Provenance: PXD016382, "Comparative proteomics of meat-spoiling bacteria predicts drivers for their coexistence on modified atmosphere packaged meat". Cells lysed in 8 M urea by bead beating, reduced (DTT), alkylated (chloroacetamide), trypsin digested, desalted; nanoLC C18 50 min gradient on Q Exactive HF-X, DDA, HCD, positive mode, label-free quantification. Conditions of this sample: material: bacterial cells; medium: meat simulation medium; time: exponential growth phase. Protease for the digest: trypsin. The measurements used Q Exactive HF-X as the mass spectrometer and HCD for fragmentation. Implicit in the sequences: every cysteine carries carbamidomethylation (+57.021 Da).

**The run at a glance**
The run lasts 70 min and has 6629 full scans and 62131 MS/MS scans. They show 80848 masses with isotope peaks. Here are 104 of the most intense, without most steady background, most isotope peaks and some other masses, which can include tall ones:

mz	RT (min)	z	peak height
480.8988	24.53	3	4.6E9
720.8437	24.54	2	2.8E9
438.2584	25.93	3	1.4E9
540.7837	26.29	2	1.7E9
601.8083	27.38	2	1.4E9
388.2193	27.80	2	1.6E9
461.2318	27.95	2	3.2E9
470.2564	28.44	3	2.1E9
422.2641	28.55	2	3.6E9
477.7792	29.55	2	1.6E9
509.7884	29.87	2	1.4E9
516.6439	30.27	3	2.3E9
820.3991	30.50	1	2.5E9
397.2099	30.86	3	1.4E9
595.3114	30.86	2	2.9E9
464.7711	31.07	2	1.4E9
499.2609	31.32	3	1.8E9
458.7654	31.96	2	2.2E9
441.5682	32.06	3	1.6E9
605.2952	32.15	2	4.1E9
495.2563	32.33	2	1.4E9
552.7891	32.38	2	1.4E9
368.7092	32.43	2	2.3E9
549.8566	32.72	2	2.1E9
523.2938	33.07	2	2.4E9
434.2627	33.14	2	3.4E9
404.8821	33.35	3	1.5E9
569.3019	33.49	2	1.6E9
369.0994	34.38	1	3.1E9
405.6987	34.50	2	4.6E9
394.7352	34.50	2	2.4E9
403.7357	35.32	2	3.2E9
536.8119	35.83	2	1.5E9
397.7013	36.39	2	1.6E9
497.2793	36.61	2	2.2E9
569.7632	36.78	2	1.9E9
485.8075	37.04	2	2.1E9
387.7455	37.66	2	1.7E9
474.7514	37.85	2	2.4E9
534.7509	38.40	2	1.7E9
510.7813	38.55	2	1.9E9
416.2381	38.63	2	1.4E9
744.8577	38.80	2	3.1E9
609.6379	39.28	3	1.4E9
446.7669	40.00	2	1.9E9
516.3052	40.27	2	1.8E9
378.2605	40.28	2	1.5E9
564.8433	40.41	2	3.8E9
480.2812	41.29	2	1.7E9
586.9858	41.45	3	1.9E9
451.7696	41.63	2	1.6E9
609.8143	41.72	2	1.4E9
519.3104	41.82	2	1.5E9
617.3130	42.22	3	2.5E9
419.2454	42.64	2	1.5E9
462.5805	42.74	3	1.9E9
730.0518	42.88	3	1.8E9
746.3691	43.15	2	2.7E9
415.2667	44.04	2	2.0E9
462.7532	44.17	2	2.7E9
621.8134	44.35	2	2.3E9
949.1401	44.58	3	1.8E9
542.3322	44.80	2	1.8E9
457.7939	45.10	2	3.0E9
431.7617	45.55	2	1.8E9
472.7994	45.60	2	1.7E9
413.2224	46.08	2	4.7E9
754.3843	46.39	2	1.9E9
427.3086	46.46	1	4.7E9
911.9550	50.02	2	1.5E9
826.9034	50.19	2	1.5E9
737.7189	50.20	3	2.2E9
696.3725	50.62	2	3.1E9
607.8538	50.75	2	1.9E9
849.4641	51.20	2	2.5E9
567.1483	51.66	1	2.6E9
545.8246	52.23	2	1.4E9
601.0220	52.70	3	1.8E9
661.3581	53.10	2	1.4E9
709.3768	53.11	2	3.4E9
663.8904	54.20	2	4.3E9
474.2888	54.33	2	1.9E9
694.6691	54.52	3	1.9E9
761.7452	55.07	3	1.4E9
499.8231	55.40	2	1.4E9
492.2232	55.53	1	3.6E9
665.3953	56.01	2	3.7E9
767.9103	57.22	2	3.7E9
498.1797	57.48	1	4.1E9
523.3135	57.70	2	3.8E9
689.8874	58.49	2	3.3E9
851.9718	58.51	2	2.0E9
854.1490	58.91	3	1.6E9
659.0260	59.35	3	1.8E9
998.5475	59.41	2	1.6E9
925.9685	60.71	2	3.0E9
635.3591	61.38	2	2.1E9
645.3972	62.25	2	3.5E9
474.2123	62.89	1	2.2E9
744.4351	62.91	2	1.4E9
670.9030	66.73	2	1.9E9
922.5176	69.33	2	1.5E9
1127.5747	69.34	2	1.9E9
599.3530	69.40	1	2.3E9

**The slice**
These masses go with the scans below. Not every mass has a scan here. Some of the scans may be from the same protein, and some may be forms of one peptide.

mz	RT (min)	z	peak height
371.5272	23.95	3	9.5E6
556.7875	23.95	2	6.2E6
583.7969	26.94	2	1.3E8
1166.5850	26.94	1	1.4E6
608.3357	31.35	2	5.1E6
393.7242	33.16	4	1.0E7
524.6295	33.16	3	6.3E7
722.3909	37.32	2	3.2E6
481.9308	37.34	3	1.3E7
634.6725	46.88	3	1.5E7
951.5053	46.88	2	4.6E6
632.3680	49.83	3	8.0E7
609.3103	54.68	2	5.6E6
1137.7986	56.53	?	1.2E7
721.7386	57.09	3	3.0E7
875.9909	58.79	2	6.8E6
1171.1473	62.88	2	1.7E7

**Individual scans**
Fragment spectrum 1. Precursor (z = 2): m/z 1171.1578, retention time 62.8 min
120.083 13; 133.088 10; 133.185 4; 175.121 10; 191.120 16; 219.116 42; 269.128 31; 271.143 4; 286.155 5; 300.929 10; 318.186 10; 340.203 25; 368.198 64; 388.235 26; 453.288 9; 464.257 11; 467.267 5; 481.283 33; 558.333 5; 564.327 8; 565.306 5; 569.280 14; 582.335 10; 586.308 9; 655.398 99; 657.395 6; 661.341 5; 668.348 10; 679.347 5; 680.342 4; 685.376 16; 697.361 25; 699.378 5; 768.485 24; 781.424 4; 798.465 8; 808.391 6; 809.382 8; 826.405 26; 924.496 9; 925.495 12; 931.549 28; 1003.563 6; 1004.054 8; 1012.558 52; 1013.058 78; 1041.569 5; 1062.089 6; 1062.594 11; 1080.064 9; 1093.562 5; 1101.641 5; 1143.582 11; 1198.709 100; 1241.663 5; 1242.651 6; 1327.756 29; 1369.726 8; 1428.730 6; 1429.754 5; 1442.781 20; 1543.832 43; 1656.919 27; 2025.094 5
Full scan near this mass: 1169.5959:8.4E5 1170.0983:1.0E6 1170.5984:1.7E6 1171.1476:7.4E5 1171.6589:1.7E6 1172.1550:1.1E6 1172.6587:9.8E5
Candidates:
1) AFVPGNVITDEPGIYLPGIGGVR | very likely, 90%
Protein: Xaa-Pro peptidase family protein (RAK27_06660, A0AAW9JXH0)
Interpreted peaks: 1198.71: y(12) | 655.40: y(7) | 1013.06: y(20)^2+ 13C | 368.20: int VPGN | 1012.56: y(20)^2+ | 1543.83: y(15) | 219.12: b(2) | 481.28: int PGNVI | 269.13: int PGN | 1327.76: y(13) | 931.55: y(9) | 1656.92: y(16) | 388.24: y(4) | 768.49: y(8) | 1442.78: y(14) | 191.12: a(2) | 685.38: b(7) | 569.28: b(6)-17 | 120.08: imm(F) | 1143.58: b(11) | 1062.59: y(21)^2+ 13C | 582.34: int PGNVIT | 318.19: b(3) | 668.35: b(7)-17 | 175.12: y(1) | 586.31: b(6) | 798.47: b(8) | 1062.09: y(21)^2+ | 271.14: int GNV

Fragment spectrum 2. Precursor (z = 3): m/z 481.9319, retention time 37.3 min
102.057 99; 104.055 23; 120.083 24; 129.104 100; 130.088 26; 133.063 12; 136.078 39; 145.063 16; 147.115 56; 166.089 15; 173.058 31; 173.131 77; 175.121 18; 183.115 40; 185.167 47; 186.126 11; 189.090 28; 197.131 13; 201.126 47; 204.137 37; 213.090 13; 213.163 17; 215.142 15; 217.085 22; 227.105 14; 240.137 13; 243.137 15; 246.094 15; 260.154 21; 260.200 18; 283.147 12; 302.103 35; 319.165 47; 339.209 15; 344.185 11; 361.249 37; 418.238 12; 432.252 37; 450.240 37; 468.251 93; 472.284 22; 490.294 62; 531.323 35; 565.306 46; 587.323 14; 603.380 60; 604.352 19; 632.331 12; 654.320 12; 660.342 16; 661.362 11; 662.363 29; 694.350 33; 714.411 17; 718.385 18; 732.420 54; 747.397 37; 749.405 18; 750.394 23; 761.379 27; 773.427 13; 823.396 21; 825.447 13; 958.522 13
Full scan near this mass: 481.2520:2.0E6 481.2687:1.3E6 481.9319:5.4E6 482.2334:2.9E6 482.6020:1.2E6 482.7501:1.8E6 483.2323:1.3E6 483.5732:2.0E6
Candidates:
1) EVKEPEEIETIK | near certain, 99%
Protein: Xaa-Pro peptidase family protein (RAK27_06660, A0AAW9JXH0)
Interpreted peaks: 129.10: y(1)-18 | 102.06: a(1) | 468.25: b(4)-18 | 490.29: y(4) | 603.38: y(5) | 147.12: y(1) | 732.42: y(6) | 201.13: a(2) | 565.31: b(5)-18 | 361.25: y(3) | 694.35: b(6)-18 | 130.09: y(1)-17 | 472.28: y(4)-18 | 823.40: b(7)-18 | 260.20: y(2) | 714.41: y(6)-18 | 339.21: b(3)-18 | 958.52: y(8) | 344.19: int IET

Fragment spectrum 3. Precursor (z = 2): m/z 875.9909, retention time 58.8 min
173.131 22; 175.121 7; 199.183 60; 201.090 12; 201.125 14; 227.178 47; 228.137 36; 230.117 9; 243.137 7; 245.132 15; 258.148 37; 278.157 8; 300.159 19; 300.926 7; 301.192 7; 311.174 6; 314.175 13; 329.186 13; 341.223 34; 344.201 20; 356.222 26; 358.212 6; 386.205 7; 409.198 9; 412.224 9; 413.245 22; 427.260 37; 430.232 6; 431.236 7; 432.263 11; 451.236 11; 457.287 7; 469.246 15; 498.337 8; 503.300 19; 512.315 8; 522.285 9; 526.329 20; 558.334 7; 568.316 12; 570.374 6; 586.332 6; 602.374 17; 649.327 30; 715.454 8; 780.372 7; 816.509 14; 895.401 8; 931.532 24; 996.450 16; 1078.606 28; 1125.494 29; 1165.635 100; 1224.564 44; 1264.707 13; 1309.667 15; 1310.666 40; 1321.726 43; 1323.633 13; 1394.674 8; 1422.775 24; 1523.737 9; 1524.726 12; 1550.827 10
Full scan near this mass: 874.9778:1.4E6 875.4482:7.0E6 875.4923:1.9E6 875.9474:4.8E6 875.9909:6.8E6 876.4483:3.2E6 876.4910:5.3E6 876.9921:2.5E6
Candidates:
1) SLGATGVSFDTIVASGLR | very likely, 90%
Protein: Xaa-Pro peptidase family protein (RAK27_06660, A0AAW9JXH0)
Interpreted peaks: 1165.64: y(11) | 1321.73: y(13) | 258.15: b(3) | 1078.61: y(10) | 931.53: y(9) | 1422.78: y(14) | 173.13: a(2) | 503.30: y(5) | 602.37: y(6) | 469.25: b(6)-18 | 201.13: b(2) | 816.51: y(8) | 1264.71: y(12) | 329.19: b(4) | 568.32: b(7)-18 | 432.26: y(4) | 1550.83: y(16) | 412.22: b(5)-18 | 230.12: int GAT | 715.45: y(7) | 301.19: a(4) | 558.33: a(7) | 175.12: y(1) | 430.23: b(5) | 586.33: b(7) | 311.17: b(4)-18
Likely also present: LIEAVVETDEELMMK (2+, m/z 875.45): 227.18: b(2) | 278.16: y(2) | 356.22: b(3) | 409.20: y(3) | 427.26: b(4) | 522.29: y(4) | 526.33: b(5) | 780.37: y(6) | 895.40: y(7) | 996.45: y(8) | 1125.49: y(9) | 1224.56: y(10) | 1323.63: y(11) | 1394.67: y(12)

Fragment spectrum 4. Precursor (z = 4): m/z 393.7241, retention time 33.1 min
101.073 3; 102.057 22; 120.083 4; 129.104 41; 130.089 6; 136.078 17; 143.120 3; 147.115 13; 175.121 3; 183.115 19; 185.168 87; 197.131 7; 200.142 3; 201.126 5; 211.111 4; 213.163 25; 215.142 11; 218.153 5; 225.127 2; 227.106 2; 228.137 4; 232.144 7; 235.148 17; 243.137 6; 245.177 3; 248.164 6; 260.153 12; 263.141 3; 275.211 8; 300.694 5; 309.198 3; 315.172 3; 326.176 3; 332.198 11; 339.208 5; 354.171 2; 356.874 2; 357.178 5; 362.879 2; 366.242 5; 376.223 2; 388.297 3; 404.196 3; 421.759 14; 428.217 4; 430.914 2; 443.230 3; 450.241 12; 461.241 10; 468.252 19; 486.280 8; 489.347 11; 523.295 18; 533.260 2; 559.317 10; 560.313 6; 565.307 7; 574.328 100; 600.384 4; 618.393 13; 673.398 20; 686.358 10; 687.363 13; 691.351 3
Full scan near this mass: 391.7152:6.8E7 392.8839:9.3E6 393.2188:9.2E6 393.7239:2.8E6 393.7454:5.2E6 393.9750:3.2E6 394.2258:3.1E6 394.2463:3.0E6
Relative to scan 2, the neutral mass is about 128.09 Da heavier. Shared peaks include that scan's y(1). Moved by the same mass: scan 2's y(2) to 388.30 (y(3) here), y(3) to 489.35 (y(4) here), y(4) to 618.39 (y(5) here).
Candidates:
1) EVKEPEEIETIKK | near certain, 99%
Protein: Xaa-Pro peptidase family protein (RAK27_06660, A0AAW9JXH0)
Interpreted peaks: 129.10: y(1)-18 | 102.06: a(1) | 468.25: b(4)-18 | 421.76: y(7)-18^2+ | 147.12: y(1) | 618.39: y(5) | 489.35: y(4) | 486.28: y(8)-18^2+ | 275.21: y(2) | 565.31: b(5)-18 | 130.09: y(1)-17 | 300.69: y(5)-18^2+ | 201.13: a(2) | 366.24: y(6)^2+ | 339.21: b(3)-18 | 211.11: b(2)-18 | 600.38: y(5)-18 | 388.30: y(3) | 245.18: y(4)^2+ | 533.26: b(9)-18^2+ | 362.88: y(9)^3+

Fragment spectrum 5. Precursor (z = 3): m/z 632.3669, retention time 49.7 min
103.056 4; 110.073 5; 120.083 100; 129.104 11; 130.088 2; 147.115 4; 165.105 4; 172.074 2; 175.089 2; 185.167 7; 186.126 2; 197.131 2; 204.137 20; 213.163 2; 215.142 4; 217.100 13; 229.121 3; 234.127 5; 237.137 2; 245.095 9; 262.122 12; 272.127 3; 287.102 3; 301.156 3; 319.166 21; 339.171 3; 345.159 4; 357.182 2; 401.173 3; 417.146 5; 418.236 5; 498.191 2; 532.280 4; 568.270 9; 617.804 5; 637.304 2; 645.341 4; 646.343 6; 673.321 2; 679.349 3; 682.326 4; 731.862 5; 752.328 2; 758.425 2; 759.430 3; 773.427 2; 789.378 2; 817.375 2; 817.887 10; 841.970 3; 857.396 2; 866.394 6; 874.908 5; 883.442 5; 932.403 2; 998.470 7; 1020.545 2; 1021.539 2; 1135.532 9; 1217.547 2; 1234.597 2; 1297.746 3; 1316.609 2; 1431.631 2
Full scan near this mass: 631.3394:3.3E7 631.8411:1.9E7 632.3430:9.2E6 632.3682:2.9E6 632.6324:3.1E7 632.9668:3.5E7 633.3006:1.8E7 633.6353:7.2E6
Candidates:
1) VIDAAKPGISGIELDAVAR | toss-up, 55%
Protein: Xaa-Pro peptidase family protein (RAK27_06660, A0AAW9JXH0), if the peptide is right
Interpreted peaks: 185.17: a(2) | 841.97: y(17)^2+ | 773.43: y(7) | 213.16: b(2)

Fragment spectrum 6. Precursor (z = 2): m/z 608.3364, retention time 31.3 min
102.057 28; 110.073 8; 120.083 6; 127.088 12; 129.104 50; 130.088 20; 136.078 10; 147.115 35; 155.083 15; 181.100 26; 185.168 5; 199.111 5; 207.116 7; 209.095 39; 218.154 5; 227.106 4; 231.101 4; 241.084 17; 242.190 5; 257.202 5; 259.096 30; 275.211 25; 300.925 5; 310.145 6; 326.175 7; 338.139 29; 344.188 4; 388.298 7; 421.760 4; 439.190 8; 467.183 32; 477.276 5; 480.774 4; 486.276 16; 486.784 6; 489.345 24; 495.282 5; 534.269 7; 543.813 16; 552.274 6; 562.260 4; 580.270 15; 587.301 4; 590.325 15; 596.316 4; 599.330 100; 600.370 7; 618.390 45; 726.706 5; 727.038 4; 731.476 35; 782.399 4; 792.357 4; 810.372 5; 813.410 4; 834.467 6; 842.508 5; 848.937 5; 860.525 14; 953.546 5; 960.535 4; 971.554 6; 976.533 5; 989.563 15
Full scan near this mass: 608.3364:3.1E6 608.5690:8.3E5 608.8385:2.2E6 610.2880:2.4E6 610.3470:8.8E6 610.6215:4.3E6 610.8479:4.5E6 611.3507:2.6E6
Against scan 4, the neutral mass is about 356.21 Da lighter. The peaks in common include scan 4's y(1), y(2), y(3), y(4) and y(5).
Candidates:
1) EPEEIETIKK | near certain, 99%
Protein: Xaa-Pro peptidase family protein (RAK27_06660, A0AAW9JXH0)
Interpreted peaks: 599.33: prec-18^2+ | 129.10: y(1)-18 | 618.39: y(5) | 209.10: b(2)-18 | 731.48: y(6) | 147.12: y(1) | 467.18: b(4)-18 | 259.10: int EE | 338.14: b(3)-18 | 102.06: a(1) | 275.21: y(2) | 489.35: y(4) | 130.09: y(1)-17 | 241.08: int EE-18 | 486.28: y(8)-18^2+ | 543.81: y(9)^2+ | 989.56: y(8) | 580.27: b(5)-18 | 860.53: y(7) | 326.18: int IET-18 | 388.30: y(3) | 971.55: y(8)-18 | 257.20: y(2)-18 | 242.19: int IK | 842.51: y(7)-18 | 199.11: a(2) | 495.28: y(8)^2+ | 810.37: b(7)-18 | 344.19: int IET | 231.10: int ET | 421.76: y(7)-18^2+ | 227.11: b(2)

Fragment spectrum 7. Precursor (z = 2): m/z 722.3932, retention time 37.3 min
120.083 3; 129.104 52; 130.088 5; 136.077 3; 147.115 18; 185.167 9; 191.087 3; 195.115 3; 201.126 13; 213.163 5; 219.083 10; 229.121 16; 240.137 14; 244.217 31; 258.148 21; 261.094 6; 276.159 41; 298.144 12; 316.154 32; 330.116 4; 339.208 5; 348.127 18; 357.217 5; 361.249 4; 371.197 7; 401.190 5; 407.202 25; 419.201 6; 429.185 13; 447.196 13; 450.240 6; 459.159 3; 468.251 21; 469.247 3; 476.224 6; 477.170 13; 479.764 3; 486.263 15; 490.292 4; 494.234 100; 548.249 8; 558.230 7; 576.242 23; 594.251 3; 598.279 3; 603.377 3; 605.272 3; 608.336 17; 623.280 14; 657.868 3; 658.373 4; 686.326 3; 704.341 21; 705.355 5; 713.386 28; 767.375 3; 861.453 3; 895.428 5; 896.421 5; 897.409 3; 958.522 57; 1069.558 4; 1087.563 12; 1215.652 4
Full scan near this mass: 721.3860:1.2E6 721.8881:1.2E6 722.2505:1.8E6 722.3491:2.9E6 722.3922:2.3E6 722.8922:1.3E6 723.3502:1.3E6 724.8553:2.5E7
Same neutral mass as scan 2, in a different charge state and at about the same time. The peaks in common include that scan's y(1), y(3), y(4), y(5) and y(8).
Candidates:
1) EVKEPEEIETIK | near certain, 99%
Protein: Xaa-Pro peptidase family protein (RAK27_06660, A0AAW9JXH0)
Interpreted peaks: 958.52: y(8) | 129.10: y(1)-18 | 713.39: prec-18^2+ | 468.25: b(4)-18 | 147.12: y(1) | 608.34: y(10)^2+ | 229.12: b(2) | 486.26: b(4) | 201.13: a(2) | 1087.56: y(9) | 357.22: b(3) | 339.21: b(3)-18 | 130.09: y(1)-17 | 1215.65: y(10) | 490.29: y(4) | 361.25: y(3) | 1069.56: y(9)-18 | 658.37: y(11)^2+ 13C | 657.87: y(11)^2+ | 479.76: y(8)^2+ | 598.28: int PEEIE | 603.38: y(5)

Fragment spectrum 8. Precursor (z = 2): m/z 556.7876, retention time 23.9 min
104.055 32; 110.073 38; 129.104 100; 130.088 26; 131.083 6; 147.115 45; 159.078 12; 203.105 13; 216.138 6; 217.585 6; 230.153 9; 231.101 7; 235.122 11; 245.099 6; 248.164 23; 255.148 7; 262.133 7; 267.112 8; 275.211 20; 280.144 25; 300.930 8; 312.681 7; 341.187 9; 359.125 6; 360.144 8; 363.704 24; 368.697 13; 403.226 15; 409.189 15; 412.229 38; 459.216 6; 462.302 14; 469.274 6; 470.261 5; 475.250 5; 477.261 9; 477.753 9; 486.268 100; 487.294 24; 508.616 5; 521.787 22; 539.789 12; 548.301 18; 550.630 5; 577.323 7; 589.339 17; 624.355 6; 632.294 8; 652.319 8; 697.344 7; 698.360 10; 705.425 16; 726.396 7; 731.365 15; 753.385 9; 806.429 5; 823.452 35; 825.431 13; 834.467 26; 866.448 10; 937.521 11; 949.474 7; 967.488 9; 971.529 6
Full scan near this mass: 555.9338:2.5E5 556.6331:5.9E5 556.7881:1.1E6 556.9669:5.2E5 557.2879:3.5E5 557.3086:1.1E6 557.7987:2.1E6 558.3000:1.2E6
Candidates:
1) SAMPHGVASQK | near certain, 99%
Protein: Xaa-Pro peptidase family protein (RAK27_06660, A0AAW9JXH0)
Interpreted peaks: 129.10: y(1)-18 | 147.12: y(1) | 110.07: imm(H) | 412.23: y(8)^2+ | 823.45: y(8) | 104.06: imm(M) | 130.09: y(1)-17 | 363.70: y(7)^2+ | 589.34: y(6) | 403.23: y(8)-18^2+ | 159.08: b(2) | 477.75: y(9)^2+ | 726.40: y(7) | 131.08: a(2) | 806.43: y(8)-17

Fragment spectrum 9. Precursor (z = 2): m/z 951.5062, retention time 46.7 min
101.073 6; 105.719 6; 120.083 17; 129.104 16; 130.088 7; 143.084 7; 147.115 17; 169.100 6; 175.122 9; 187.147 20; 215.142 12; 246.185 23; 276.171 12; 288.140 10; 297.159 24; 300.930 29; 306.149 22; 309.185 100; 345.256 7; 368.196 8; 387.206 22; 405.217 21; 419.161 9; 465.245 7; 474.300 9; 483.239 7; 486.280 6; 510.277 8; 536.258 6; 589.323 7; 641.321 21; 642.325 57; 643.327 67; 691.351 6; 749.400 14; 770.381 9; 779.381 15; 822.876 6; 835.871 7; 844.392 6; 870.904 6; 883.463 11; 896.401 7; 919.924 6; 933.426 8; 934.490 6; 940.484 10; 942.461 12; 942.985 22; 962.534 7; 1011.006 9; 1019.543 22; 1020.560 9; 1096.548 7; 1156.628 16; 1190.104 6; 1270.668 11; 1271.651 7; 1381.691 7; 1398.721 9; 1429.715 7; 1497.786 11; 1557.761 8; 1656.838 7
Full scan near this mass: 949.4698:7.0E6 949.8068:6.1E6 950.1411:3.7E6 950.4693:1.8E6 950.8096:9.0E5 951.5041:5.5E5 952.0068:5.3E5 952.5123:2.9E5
Candidates:
1) GFTVVQNHGPIYDEVVK | near certain, 99%
Protein: Xaa-Pro peptidase family protein (RAK27_06660, A0AAW9JXH0)
Interpreted peaks: 246.19: y(2) | 942.99: prec-17^2+ | 387.21: b(4)-18 | 1019.54: y(9) | 306.15: b(3) | 405.22: b(4) | 147.12: y(1) | 120.08: imm(F) | 129.10: y(1)-18 | 1156.63: y(10) | 779.38: b(14)^2+ | 749.40: y(13)^2+ | 1497.79: y(13) | 1270.67: y(11) | 883.46: b(8) | 288.14: b(3)-18 | 940.48: b(9) | 474.30: y(4) | 1398.72: y(12) | 770.38: b(14)-18^2+ | 1557.76: b(14) | 510.28: y(9)^2+ | 130.09: y(1)-17 | 962.53: y(8) | 1381.69: y(12)-17 | 1656.84: b(15) | 589.32: y(5) | 345.26: y(3) | 101.07: imm(Q) | 486.28: b(5)-18 | 691.35: y(12)-17^2+

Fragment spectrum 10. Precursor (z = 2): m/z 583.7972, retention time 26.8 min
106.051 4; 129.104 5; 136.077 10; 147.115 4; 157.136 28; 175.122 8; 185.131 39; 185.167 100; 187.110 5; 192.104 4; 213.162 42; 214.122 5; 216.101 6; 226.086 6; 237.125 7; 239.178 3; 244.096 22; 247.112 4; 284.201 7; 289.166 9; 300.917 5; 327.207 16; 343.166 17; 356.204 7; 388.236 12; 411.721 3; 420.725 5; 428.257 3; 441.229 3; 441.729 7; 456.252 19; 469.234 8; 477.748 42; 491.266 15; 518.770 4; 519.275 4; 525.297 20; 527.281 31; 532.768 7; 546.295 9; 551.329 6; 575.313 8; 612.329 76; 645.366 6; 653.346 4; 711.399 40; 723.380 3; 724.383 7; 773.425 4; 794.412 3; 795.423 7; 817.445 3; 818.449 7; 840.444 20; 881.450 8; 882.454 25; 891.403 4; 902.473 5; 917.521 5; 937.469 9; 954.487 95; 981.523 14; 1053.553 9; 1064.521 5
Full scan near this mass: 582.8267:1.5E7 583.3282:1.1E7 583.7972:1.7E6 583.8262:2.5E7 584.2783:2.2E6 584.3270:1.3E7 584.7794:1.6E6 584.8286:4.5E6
Candidates:
1) YTEQVAEQAK | very likely, 90%
Protein: Xaa-Pro peptidase family protein (RAK27_06660, A0AAW9JXH0)
Interpreted peaks: 136.08: imm(Y) | 546.30: y(5) | 237.13: a(2) | 645.37: y(6) | 902.47: y(8) | 129.10: y(1)-18 | 147.12: y(1) | 247.11: b(2)-18 | 773.43: y(7)
Likely also present: IVNEVSHVNR (2+, m/z 583.83): 175.12: y(1) | 213.16: b(2) | 289.17: y(2) | 327.21: b(3) | 388.24: y(3) | 456.25: b(4) | 525.30: y(4) | 612.33: y(5) | 711.40: y(6) | 840.44: y(7) | 954.49: y(8) | 1053.55: y(9)

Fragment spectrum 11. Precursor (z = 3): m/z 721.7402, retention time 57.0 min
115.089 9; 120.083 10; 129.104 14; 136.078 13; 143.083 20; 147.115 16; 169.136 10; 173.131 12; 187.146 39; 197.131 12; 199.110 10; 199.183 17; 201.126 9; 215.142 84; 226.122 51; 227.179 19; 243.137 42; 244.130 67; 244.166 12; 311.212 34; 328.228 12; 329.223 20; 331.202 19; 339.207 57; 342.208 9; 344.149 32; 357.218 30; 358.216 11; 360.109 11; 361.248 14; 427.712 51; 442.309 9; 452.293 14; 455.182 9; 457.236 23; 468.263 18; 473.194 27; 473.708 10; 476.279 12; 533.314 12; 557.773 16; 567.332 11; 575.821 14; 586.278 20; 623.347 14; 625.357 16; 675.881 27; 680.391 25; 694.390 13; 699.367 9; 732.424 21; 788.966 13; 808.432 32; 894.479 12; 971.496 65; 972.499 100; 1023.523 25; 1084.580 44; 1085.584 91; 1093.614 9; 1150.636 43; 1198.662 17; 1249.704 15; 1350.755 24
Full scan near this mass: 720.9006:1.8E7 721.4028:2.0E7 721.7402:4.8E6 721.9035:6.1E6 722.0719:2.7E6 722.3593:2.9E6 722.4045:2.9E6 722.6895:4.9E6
Candidates:
1) IEDDLLITVGGNEILVHSPK with an M+1 precursor | near certain, 99%
Protein: Xaa-Pro peptidase family protein (RAK27_06660, A0AAW9JXH0)
Interpreted peaks: 215.14: a(2) | 226.12: y(4)-17^2+ | 1150.64: y(11) | 243.14: b(2) | 344.15: int DDL | 675.88: y(13)^2+ | 473.19: b(4) | 1350.76: y(13) | 457.24: int DDLL | 732.42: y(14)^2+ | 586.28: b(5) | 331.20: y(3) | 468.26: y(4) | 625.36: y(12)^2+ | 147.12: y(1) | 1249.70: y(12) | 575.82: y(11)^2+ | 129.10: y(1)-18 | 788.97: y(15)^2+ | 328.23: int LIT | 244.17: y(2) | 567.33: y(5) | 360.11: int EDD | 699.37: b(6) | 1093.61: y(10) | 342.21: int DLL | 455.18: b(4)-18

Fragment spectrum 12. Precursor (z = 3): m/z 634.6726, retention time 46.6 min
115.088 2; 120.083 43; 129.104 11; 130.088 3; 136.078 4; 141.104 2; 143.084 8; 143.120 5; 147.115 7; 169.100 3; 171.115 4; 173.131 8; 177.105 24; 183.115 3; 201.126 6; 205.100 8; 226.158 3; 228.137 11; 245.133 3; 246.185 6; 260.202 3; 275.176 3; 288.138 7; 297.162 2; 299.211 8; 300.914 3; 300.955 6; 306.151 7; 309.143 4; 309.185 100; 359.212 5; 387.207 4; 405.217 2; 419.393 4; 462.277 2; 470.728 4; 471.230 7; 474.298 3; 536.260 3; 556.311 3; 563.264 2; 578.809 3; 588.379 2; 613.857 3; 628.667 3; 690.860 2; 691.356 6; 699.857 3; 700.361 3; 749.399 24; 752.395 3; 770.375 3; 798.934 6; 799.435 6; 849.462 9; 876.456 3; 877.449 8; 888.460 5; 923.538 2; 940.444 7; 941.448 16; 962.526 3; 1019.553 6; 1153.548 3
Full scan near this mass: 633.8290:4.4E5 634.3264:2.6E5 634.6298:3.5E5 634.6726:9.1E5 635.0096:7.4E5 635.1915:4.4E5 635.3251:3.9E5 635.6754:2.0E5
The same neutral mass as scan 9, in a different charge state and at about the same time. The peaks in common include scan 9's b(3), b(4), y(1), y(2), y(4), y(8), y(9) and y(13)^2+.
Candidates:
1) GFTVVQNHGPIYDEVVK | near certain, 99%
Protein: Xaa-Pro peptidase family protein (RAK27_06660, A0AAW9JXH0)
Interpreted peaks: 120.08: imm(F) | 177.11: a(2) | 749.40: y(13)^2+ | 228.14: int VQ | 129.10: y(1)-18 | 849.46: y(15)^2+ | 173.13: y(3)^2+ | 205.10: b(2) | 306.15: b(3) | 288.14: b(3)-18 | 147.12: y(1) | 799.44: y(14)^2+ 13C | 201.13: int TV | 1019.55: y(9) | 798.93: y(14)^2+ | 691.36: y(12)-17^2+ | 246.19: y(2) | 136.08: imm(Y) | 387.21: b(4)-18 | 474.30: y(4) | 962.53: y(8) | 628.67: prec-18^3+ | 752.40: y(6) | 130.09: y(1)-17 | 700.36: y(12)^2+ 13C | 183.12: int TV-18 | 578.81: y(10)^2+ | 770.38: b(14)-18^2+ | 699.86: y(12)^2+ | 690.86: y(12)-18^2+ | 405.22: b(4)

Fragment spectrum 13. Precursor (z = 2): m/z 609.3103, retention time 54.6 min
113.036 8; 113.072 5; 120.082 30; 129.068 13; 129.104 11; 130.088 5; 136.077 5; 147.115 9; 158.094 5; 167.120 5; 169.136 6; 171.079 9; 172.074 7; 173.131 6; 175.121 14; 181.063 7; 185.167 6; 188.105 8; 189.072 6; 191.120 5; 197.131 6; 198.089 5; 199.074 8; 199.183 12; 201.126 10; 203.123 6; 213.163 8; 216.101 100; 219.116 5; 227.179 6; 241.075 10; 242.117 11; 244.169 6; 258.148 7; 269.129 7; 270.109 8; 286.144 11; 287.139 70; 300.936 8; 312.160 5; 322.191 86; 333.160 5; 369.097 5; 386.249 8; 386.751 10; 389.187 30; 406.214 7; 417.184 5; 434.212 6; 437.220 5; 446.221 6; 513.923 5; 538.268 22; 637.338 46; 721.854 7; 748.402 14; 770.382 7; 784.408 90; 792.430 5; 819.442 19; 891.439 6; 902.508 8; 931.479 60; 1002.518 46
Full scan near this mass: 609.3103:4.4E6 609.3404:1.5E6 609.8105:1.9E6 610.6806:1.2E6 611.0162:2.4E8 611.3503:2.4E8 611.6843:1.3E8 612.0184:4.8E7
Candidates:
1) TNAFFVTDFR | near certain, 99%
Protein: Xaa-Pro peptidase family protein (RAK27_06660, A0AAW9JXH0)
Interpreted peaks: 216.10: b(2) | 784.41: y(6) | 322.19: y(2) | 287.14: b(3) | 931.48: y(7) | 637.34: y(5) | 1002.52: y(8) | 120.08: imm(F) | 538.27: y(4) | 175.12: y(1) | 201.13: int VT | 199.07: b(2)-17 | 188.11: a(2) | 270.11: b(3)-17 | 406.21: a(4) | 269.13: b(3)-18 | 173.13: int VT-28 | 434.21: b(4) | 158.09: y(1)-17 | 417.18: b(4)-17 | 333.16: int NAF | 219.12: int AF | 437.22: y(3) | 198.09: b(2)-18 | 191.12: int AF-28

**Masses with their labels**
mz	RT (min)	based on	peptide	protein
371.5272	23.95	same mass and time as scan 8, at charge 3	SAMPHGVASQK	Xaa-Pro peptidase family protein (A0AAW9JXH0)
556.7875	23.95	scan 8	SAMPHGVASQK	Xaa-Pro peptidase family protein (A0AAW9JXH0)
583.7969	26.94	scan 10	YTEQVAEQAK	Xaa-Pro peptidase family protein (A0AAW9JXH0)
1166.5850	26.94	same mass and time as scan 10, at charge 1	YTEQVAEQAK	Xaa-Pro peptidase family protein (A0AAW9JXH0)
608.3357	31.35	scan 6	EPEEIETIKK	Xaa-Pro peptidase family protein (A0AAW9JXH0)
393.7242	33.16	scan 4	EVKEPEEIETIKK	Xaa-Pro peptidase family protein (A0AAW9JXH0)
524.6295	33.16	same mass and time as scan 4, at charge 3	EVKEPEEIETIKK	Xaa-Pro peptidase family protein (A0AAW9JXH0)
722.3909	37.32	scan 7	EVKEPEEIETIK	Xaa-Pro peptidase family protein (A0AAW9JXH0)
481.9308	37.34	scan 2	EVKEPEEIETIK	Xaa-Pro peptidase family protein (A0AAW9JXH0)
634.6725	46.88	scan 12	GFTVVQNHGPIYDEVVK	Xaa-Pro peptidase family protein (A0AAW9JXH0)
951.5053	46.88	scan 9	GFTVVQNHGPIYDEVVK	Xaa-Pro peptidase family protein (A0AAW9JXH0)
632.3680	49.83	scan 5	VIDAAKPGISGIELDAVAR (uncertain)	Xaa-Pro peptidase family protein (A0AAW9JXH0), if the peptide is right
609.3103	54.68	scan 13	TNAFFVTDFR	Xaa-Pro peptidase family protein (A0AAW9JXH0)
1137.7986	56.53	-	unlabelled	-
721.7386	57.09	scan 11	IEDDLLITVGGNEILVHSPK with an M+1 precursor	Xaa-Pro peptidase family protein (A0AAW9JXH0)
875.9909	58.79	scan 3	SLGATGVSFDTIVASGLR	Xaa-Pro peptidase family protein (A0AAW9JXH0)
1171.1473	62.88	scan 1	AFVPGNVITDEPGIYLPGIGGVR	Xaa-Pro peptidase family protein (A0AAW9JXH0)

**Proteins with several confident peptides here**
- Scans 1, 2, 3, 4, 6, 7, 8, 9, 10, 11, 12 and 13: 10 peptides of Xaa-Pro peptidase family protein (RAK27_06660, A0AAW9JXH0). These scans cover residues 45-81, 128-140, 175-203 and 308-350 of its 355 residues. Scan 5 may belong here too.